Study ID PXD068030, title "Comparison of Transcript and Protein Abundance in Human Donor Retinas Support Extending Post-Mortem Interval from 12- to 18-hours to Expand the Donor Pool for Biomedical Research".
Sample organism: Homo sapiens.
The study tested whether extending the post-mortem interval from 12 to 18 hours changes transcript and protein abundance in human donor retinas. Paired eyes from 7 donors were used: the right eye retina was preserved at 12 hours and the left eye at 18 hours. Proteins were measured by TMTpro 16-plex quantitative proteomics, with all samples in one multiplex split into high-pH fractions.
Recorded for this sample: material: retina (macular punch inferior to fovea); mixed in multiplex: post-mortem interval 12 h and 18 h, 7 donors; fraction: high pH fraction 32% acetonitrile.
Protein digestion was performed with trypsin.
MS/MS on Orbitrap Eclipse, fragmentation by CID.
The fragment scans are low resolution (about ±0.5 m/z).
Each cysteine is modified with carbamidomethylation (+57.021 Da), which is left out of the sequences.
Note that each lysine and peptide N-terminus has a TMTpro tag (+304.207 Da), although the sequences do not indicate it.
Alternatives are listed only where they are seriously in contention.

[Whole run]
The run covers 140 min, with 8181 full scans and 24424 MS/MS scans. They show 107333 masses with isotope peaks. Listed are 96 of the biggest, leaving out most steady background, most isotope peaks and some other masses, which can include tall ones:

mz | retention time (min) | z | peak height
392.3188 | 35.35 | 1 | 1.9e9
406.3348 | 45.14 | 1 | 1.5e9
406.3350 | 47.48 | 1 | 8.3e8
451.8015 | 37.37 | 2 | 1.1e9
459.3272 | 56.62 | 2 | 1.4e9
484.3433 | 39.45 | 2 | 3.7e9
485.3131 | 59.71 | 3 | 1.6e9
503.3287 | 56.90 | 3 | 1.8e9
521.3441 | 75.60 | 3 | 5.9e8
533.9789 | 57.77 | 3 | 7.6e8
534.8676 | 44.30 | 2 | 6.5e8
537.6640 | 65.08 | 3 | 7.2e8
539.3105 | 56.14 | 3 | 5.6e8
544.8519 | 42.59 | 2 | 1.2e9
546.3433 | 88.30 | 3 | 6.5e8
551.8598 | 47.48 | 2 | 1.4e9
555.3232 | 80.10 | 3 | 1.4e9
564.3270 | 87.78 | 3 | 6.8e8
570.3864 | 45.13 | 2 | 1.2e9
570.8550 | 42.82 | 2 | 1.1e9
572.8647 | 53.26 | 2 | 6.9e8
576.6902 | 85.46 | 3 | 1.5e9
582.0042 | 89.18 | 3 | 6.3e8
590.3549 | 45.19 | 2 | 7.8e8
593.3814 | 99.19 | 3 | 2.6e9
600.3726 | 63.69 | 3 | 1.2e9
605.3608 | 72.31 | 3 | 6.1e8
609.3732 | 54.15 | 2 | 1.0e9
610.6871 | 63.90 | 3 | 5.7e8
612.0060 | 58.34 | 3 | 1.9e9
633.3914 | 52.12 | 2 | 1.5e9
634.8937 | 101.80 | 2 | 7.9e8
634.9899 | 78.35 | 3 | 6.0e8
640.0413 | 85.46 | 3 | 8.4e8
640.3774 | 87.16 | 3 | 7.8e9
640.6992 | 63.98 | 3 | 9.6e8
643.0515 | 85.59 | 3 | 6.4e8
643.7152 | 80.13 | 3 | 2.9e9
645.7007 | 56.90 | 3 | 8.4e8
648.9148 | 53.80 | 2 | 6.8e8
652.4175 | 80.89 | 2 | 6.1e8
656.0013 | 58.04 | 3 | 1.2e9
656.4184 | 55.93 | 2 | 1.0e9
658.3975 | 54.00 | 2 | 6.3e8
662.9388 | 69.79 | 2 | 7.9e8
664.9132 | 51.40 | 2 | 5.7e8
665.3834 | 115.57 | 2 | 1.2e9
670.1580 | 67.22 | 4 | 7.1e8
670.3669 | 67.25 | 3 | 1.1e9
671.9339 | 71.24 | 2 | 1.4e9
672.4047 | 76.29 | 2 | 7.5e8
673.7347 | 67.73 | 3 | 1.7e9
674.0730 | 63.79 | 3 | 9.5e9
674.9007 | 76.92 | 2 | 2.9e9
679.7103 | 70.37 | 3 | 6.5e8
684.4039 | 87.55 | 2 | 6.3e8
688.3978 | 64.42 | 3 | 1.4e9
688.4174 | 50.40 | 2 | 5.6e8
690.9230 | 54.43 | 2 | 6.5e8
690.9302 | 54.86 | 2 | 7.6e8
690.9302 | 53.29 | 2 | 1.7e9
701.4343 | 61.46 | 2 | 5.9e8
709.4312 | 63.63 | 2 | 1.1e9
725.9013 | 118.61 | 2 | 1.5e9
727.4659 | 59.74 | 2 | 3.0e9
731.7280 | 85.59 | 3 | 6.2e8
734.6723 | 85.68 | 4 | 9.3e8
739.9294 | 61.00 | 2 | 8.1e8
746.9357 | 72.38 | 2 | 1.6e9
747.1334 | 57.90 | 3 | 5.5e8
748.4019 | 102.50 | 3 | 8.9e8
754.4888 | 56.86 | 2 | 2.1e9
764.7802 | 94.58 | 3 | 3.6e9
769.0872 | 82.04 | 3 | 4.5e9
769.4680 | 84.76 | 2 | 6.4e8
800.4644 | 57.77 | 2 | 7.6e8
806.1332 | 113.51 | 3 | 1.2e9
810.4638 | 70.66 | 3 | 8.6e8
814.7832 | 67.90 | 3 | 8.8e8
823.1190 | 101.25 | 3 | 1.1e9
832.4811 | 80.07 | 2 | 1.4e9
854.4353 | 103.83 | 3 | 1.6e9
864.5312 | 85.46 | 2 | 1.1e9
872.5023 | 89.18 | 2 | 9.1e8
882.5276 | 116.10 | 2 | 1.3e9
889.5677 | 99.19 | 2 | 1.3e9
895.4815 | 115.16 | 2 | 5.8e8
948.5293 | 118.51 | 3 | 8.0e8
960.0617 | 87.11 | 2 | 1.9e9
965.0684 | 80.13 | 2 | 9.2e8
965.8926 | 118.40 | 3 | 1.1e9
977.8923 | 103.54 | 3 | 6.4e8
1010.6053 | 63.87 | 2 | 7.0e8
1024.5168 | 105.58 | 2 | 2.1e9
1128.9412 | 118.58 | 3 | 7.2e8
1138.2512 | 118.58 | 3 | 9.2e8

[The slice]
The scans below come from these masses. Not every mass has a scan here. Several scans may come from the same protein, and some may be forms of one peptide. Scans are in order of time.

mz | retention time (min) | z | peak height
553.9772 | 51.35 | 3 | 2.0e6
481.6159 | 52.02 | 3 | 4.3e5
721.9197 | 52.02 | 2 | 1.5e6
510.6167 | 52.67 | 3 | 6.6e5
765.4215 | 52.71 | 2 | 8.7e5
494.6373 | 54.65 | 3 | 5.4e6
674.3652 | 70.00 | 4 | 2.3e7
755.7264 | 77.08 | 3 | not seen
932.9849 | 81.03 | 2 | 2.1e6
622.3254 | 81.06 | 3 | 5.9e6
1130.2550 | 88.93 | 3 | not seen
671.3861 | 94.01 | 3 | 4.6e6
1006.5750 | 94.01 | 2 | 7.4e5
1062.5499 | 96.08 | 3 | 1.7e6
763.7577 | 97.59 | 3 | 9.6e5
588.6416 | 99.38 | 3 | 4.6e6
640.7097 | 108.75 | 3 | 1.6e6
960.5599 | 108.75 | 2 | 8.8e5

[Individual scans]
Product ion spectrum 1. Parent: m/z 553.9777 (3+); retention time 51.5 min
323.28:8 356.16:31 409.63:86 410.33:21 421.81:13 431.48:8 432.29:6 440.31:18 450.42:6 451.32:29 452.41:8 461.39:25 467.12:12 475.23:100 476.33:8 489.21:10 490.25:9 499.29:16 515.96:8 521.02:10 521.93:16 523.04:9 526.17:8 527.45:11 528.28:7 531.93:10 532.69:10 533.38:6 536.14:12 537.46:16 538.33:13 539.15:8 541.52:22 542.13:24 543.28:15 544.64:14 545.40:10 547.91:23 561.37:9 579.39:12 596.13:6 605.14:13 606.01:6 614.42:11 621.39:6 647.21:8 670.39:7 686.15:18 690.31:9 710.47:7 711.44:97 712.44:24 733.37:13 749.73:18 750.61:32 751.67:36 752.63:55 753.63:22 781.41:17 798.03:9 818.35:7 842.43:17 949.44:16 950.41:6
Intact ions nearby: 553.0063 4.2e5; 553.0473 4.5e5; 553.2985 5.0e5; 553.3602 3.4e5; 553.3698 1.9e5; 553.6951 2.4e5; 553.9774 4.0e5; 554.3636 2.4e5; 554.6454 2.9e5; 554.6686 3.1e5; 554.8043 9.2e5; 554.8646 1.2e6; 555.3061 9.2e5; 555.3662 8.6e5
Fragment annotation: {"y3++": 356.16, "b4++": 409.63, "y4++": 421.81, "y1": 451.32, "y1 isotope": 452.41, "b5++": 475.23, "y2": 614.42, "b3": 690.31, "y3": 711.44, "y3 isotope": 712.44, "b4": 818.35, "y4": 842.43, "b5": 949.44, "b5 isotope": 950.41}
Putative peptide: THFQMPYK
Confidence: 99%

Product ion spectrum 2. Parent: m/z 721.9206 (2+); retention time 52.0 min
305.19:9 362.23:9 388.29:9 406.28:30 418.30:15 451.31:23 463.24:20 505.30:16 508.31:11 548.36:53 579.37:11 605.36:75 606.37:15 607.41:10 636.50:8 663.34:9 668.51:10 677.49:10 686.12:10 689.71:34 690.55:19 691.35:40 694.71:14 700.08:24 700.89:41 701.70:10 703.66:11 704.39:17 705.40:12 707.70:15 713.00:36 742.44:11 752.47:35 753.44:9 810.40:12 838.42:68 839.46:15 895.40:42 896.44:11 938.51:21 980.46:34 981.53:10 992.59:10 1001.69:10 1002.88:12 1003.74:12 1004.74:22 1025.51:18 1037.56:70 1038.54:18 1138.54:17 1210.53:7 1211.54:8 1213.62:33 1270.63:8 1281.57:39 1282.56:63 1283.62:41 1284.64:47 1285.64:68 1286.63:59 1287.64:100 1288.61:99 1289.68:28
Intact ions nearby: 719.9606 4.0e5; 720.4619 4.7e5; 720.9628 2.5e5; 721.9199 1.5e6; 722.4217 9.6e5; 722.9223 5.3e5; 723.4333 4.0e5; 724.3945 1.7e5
Fragment annotation: {"b1": 406.28, "y1": 451.31, "b2": 463.24, "y2": 548.36, "y3": 605.36, "y3 isotope": 606.37, "a4": 663.34, "b4": 691.35, "precursor-H2O++": 713.00, "y4": 752.47, "y4 isotope": 753.44, "a5": 810.40, "b5": 838.42, "b5 isotope": 839.46, "b6": 895.40, "b6 isotope": 896.44, "y6": 980.46, "y6 isotope": 981.53, "b7": 992.59, "y7": 1037.56, "y7 isotope": 1038.54}
Putative peptide: TGPMFGPK
Confidence: 99%

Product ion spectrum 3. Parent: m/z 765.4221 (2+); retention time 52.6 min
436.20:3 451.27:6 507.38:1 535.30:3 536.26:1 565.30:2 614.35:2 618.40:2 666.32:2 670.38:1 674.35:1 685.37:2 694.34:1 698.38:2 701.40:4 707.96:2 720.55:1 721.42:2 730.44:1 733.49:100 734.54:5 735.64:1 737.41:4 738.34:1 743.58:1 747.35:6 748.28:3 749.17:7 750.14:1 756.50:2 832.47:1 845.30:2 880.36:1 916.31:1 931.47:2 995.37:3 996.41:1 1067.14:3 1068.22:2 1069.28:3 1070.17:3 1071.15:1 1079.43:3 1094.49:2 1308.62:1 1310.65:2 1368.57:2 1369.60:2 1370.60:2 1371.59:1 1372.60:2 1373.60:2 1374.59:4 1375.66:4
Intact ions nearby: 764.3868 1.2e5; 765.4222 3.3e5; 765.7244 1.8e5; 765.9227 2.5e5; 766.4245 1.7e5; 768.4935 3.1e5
Fragment annotation: {"b1": 436.20, "y1": 451.27, "b2": 535.30, "b2 isotope": 536.26, "y2": 614.35, "y3": 685.37, "precursor-H2O++": 756.50, "y5": 995.37, "y5 isotope": 996.41, "b6": 1079.43, "y6": 1094.49}
Putative peptide: MVYM(ox)AYK
Confidence: 90%

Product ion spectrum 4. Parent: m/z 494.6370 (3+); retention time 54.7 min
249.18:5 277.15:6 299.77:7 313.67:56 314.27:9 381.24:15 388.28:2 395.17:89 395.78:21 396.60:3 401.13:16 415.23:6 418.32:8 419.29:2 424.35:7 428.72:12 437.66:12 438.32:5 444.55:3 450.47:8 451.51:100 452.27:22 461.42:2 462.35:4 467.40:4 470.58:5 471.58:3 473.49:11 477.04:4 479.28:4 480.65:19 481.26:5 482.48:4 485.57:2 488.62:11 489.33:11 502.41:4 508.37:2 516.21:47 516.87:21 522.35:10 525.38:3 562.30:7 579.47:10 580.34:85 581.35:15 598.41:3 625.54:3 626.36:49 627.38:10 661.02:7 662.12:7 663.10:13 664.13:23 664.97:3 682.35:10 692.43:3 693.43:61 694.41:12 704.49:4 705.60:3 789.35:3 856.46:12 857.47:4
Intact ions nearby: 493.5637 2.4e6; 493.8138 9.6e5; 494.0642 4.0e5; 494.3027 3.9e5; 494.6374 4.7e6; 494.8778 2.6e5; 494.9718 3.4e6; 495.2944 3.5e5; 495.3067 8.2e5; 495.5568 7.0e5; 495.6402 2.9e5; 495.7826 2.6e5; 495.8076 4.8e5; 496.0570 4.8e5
Fragment annotation: {"b3++": 313.67, "b4++": 395.17, "b1": 418.32, "b1 isotope": 419.29, "y4++": 428.72, "b5++ or y1": 451.51, "a2": 461.42, "b2": 489.33, "b6++": 516.21, "y2-H2O": 562.30, "y2": 580.34, "y2 isotope": 581.35, "a3": 598.41, "b3": 626.36, "b3 isotope": 627.38, "y3": 693.43, "y3 isotope": 694.41, "b4": 789.35, "y4": 856.46, "y4 isotope": 857.47}
Putative peptide: LAHYLEK
Confidence: 99%

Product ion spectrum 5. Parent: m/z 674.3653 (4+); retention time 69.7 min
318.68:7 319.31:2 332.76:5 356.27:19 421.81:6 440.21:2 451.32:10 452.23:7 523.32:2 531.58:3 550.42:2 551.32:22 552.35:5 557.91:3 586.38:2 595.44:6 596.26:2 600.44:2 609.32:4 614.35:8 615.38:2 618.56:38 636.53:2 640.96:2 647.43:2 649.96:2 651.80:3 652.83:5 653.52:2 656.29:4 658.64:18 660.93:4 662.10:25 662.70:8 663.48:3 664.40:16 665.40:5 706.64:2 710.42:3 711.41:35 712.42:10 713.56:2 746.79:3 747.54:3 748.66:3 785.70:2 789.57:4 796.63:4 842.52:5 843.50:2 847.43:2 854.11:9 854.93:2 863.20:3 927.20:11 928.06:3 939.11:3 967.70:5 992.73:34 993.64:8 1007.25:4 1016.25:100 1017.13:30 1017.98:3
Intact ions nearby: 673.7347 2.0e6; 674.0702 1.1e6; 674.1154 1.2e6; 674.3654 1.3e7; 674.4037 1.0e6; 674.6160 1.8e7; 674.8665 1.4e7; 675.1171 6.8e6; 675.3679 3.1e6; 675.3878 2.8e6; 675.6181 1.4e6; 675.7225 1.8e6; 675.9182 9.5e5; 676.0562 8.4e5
Against scan 1, this peptide measures about 1034.52 Da heavier. The peaks in common include scan 1's y1, y2, y3, y3++ and y4. Moved by the same mass, divided by the ion's charge: scan 1's b4++ to 927.20 (b14++ here), b5++ to 992.73 (b15++ here), y4++ to 939.11 (y13++ here).
Fragment annotation: {"y3++": 356.27, "y1": 451.32, "b2": 551.32, "b2 isotope": 552.35, "y2": 614.35, "y2 isotope": 615.38, "b14+++": 618.56, "b3": 664.40, "b3 isotope": 665.40, "y3": 711.41, "y3 isotope": 712.42, "b12++": 789.57, "y4": 842.52, "y4 isotope": 843.50, "y11++ or b13-H2O++": 854.11, "b14++": 927.20, "y13++": 939.11, "b15++": 992.73, "y15++": 1016.25}
Putative peptide: M(ox)VIPGGIDVHTHFQMPYK
Confidence: 99%

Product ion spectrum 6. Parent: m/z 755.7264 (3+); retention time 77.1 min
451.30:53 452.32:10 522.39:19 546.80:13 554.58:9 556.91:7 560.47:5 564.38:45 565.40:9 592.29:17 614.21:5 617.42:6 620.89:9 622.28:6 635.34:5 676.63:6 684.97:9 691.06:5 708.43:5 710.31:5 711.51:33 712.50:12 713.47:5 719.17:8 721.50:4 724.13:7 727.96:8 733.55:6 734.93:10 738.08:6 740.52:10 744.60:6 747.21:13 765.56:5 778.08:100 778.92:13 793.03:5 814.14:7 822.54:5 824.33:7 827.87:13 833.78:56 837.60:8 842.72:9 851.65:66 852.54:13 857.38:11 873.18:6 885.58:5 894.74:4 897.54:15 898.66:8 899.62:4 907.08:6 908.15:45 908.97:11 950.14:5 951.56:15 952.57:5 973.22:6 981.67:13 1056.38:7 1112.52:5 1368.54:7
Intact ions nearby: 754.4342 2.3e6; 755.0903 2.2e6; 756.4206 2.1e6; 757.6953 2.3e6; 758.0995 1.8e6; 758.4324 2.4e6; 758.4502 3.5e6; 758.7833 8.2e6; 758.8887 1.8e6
Fragment annotation: {"y1": 451.30, "y1 isotope": 452.32, "b7++": 556.91, "y2": 564.38, "y2 isotope": 565.40, "b8++": 592.29, "b9++": 620.89, "b3": 622.28, "b10++": 684.97, "y3": 711.51, "y3 isotope": 712.50, "y9++": 721.50, "b11++": 778.08, "y11++": 822.54, "b5": 824.33, "b12++": 851.65, "y4": 897.54, "y4 isotope": 898.66, "b13++": 908.15, "b7": 1112.52, "b10": 1368.54}
Putative peptide: SVMSDQCAGQWFLK
Confidence: 99%

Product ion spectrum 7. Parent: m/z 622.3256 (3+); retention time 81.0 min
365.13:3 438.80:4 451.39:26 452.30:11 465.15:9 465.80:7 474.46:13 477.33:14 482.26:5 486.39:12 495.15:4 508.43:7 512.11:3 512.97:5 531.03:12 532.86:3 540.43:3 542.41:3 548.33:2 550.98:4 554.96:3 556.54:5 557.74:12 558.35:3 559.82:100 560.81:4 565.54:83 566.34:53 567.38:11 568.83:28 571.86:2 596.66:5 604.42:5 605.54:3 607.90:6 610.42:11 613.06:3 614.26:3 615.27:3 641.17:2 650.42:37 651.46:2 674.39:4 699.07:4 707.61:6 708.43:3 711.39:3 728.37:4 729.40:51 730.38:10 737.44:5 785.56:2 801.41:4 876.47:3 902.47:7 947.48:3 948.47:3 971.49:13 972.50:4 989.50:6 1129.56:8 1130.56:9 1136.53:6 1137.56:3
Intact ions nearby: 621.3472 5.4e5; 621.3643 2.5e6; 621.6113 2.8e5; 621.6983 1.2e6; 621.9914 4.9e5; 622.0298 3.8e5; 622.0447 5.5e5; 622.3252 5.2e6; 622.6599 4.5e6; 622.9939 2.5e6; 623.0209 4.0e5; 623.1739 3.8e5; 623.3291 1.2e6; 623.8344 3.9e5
Fragment annotation: {"y1": 451.39, "y1 isotope": 452.30, "y5++": 482.26, "b6-H2O++": 486.39, "y6++": 532.86, "y2-H2O": 548.33, "b7-H2O++": 559.82, "b7++": 568.83, "b8++": 650.42, "y3-H2O": 711.39, "y3": 729.40, "y3 isotope": 730.38, "y9++": 737.44, "b4": 801.41, "y4": 876.47, "b5": 902.47, "b6-H2O": 971.49, "b6-H2O isotope": 972.50, "b6": 989.50, "b7": 1136.53, "b7 isotope": 1137.56}
Putative peptide: SDFFTSFYDK
Confidence: 99%

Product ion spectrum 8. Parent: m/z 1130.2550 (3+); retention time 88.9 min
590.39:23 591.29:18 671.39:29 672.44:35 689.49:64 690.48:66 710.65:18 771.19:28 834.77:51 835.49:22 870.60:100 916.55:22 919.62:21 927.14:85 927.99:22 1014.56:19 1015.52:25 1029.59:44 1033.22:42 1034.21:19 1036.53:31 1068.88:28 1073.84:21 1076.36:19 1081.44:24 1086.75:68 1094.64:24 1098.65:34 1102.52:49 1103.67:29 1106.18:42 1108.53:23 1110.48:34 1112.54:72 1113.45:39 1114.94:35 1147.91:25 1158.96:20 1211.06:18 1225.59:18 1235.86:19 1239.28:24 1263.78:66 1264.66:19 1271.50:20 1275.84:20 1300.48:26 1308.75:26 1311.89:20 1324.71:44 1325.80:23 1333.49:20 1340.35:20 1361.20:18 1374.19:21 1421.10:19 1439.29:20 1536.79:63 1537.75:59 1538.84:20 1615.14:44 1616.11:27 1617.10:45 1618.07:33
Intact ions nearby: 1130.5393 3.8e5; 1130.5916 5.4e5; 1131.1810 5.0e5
Fragment annotation: {"b14++": 771.19, "b16++": 834.77, "b17++": 870.60, "b18++": 927.14, "b20++": 1033.22, "y10": 1324.71, "y10 isotope": 1325.80, "b26++": 1421.10, "y12": 1536.79, "y12 isotope": 1537.75}
Putative peptide: SYRPGPGAGPGPAAGAALPDQSFLWNVFQR
Confidence: 80%

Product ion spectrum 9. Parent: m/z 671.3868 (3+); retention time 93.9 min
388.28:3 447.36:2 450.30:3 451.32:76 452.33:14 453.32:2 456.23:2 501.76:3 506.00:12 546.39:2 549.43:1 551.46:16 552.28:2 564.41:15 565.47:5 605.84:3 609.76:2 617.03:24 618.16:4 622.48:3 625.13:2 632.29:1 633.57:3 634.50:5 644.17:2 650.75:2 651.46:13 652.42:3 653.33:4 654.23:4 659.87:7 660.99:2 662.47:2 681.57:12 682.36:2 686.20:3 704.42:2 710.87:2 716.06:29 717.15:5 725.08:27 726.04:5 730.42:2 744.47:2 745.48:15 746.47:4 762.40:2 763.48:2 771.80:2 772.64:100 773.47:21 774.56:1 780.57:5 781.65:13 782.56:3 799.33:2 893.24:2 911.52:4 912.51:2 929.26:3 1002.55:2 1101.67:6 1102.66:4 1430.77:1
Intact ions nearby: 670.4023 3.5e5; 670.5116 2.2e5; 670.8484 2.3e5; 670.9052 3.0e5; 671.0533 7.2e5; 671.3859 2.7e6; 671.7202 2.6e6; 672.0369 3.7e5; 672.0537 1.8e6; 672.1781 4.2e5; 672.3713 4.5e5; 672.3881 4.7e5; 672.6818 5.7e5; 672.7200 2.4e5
Fragment annotation: {"y1": 451.32, "y1 isotope": 452.33, "y5++": 456.23, "b6++": 501.76, "y6++": 506.00, "b7++": 551.46, "y2": 564.41, "y2 isotope": 565.47, "b8++": 617.03, "y3": 651.46, "y3 isotope": 652.42, "b9++": 681.57, "b10-H2O++": 716.06, "b10++": 725.08, "b4": 745.48, "b4 isotope": 746.47, "y4-H2O": 762.40, "b11-H2O++": 772.64, "y4": 780.57, "b11++": 781.65, "y5": 911.52, "y5 isotope": 912.51, "b6": 1002.55, "b7": 1101.67, "b7 isotope": 1102.66}
Putative peptide: LVDLPCVMESLK
Confidence: 99%

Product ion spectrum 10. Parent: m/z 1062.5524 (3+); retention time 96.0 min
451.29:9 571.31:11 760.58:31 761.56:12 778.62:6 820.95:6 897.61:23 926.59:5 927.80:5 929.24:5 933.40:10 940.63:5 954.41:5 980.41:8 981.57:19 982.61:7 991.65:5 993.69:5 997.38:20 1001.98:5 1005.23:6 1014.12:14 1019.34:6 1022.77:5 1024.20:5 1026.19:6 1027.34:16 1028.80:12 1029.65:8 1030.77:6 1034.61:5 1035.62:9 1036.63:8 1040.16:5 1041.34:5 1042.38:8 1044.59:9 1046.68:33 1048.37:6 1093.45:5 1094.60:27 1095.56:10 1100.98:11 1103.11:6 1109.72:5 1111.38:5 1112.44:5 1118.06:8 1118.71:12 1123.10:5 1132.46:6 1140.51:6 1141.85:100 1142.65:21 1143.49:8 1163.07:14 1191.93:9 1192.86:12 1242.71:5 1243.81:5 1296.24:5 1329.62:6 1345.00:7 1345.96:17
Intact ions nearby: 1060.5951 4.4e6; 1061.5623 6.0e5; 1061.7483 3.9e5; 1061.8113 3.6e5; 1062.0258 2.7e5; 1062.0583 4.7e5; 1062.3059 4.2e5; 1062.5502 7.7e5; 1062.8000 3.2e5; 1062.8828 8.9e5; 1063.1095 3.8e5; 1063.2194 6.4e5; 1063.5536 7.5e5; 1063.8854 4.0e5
Fragment annotation: {"y1": 451.29, "y9++": 571.31, "b12++": 820.95, "y16++": 954.41, "b6": 981.57, "b6 isotope": 982.61, "b16-H2O++": 1014.12, "y8": 1044.59, "y18++": 1046.68, "b7": 1094.60, "b7 isotope": 1095.56, "y19++": 1103.11, "y9": 1141.85, "y9 isotope": 1142.65, "y10": 1242.71, "b22++": 1296.24, "y11": 1329.62}
Putative peptide: GDPFFILPSFQSESSTPSTGGFSGK
Confidence: 90%

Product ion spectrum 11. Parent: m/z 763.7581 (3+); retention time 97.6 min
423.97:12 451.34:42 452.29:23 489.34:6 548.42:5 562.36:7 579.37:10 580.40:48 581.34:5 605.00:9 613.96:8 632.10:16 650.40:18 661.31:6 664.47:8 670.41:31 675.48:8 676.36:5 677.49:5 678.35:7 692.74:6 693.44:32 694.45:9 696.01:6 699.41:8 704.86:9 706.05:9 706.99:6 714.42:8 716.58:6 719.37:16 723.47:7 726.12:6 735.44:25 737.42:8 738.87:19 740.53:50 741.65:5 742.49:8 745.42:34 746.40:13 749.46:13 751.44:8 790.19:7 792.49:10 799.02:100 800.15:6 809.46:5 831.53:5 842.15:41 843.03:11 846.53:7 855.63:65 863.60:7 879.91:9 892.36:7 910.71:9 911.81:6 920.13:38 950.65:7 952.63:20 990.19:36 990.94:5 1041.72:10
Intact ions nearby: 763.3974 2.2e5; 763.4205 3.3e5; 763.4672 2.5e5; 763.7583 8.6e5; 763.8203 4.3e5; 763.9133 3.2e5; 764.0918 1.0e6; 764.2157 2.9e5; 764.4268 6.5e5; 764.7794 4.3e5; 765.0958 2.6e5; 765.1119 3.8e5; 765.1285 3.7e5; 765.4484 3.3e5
Fragment annotation: {"y1": 451.34, "b2-H2O": 489.34, "y2-H2O": 562.36, "y2": 580.40, "y2 isotope": 581.34, "b10-H2O++": 605.00, "b10++": 613.96, "b11++": 670.41, "y3-H2O": 675.48, "y3": 693.44, "y3 isotope": 694.45, "b12-H2O++": 704.86, "a6": 737.42, "b13-H2O++": 740.53, "b13++": 749.46, "y4": 792.49, "b14++": 799.02, "b15++": 855.63, "b16++": 920.13, "y6": 950.65}
Putative peptide: DSGSGGFNSLISAVLEK
Confidence: 99%

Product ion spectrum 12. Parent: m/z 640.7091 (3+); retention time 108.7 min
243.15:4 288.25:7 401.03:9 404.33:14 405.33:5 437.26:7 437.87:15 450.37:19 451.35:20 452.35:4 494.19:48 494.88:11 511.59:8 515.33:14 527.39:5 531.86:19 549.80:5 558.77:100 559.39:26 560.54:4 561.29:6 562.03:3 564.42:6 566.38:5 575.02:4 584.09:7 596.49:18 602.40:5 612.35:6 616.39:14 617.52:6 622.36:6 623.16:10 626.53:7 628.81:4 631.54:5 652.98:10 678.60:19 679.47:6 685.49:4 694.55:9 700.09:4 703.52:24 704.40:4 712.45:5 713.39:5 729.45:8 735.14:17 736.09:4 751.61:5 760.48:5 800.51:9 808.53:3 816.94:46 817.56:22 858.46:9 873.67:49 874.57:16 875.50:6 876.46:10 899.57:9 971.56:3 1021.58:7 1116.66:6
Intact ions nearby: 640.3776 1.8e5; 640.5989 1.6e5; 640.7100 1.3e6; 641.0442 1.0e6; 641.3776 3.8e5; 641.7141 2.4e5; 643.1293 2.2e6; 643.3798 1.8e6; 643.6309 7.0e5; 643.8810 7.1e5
Fragment annotation: {"y2": 288.25, "b6++": 450.37, "y4": 515.33, "b7++": 531.86, "b8++": 596.49, "y5": 616.39, "y5 isotope": 617.52, "b9++": 652.98, "b4": 685.49, "b10-H2O++": 694.55, "b10++": 703.52, "y6-NH3": 712.45, "y6": 729.45, "b11++": 760.48, "b5": 800.51, "b12++": 816.94, "y7": 858.46, "b13++": 873.67, "b6": 899.57, "y8": 1021.58}
Putative peptide: APLVDVYELTNLLR
Confidence: 99%

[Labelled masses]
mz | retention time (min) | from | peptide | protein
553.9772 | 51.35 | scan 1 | THFQMPYK | DPYSL3
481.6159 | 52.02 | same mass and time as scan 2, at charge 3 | TGPMFGPK | GBA2
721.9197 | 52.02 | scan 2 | TGPMFGPK | GBA2
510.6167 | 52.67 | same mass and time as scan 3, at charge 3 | MVYM(ox)AYK | DPYSL3
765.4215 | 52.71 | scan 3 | MVYM(ox)AYK | DPYSL3
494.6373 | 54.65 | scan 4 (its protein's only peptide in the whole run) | LAHYLEK | CRAT (rests on one peptide)
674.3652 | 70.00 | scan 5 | M(ox)VIPGGIDVHTHFQMPYK | DPYSL3
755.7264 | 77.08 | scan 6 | SVMSDQCAGQWFLK | GBA2
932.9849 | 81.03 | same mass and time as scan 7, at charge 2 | SDFFTSFYDK | PAPOLA
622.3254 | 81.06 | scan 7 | SDFFTSFYDK | PAPOLA
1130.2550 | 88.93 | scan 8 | SYRPGPGAGPGPAAGAALPDQSFLWNVFQR (uncertain) | PDCD6, if the peptide is right
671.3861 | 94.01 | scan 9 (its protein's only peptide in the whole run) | LVDLPCVMESLK | TAF7 (rests on one peptide)
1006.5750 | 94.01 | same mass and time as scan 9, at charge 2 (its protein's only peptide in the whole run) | LVDLPCVMESLK | TAF7 (rests on one peptide)
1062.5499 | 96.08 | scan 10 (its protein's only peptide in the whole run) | GDPFFILPSFQSESSTPSTGGFSGK | ARFGEF3 (rests on one peptide)
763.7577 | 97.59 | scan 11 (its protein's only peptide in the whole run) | DSGSGGFNSLISAVLEK | ZBTB40 (rests on one peptide)
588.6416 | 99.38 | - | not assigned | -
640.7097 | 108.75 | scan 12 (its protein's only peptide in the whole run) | APLVDVYELTNLLR | MALT1 (rests on one peptide)
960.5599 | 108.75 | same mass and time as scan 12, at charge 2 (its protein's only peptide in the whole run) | APLVDVYELTNLLR | MALT1 (rests on one peptide)

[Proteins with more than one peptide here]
- Scans 1, 3 and 5: 3 peptides of Dihydropyrimidinase-related protein 3 (DPYSL3, Q14195). These scans cover residues 64-81 and 165-171 of its 570 residues.
- Scans 2 and 6: 2 peptides of Non-lysosomal glucosylceramidase (GBA2, Q9HCG7). These scans cover residues 748-761 and 911-918 of its 927 residues.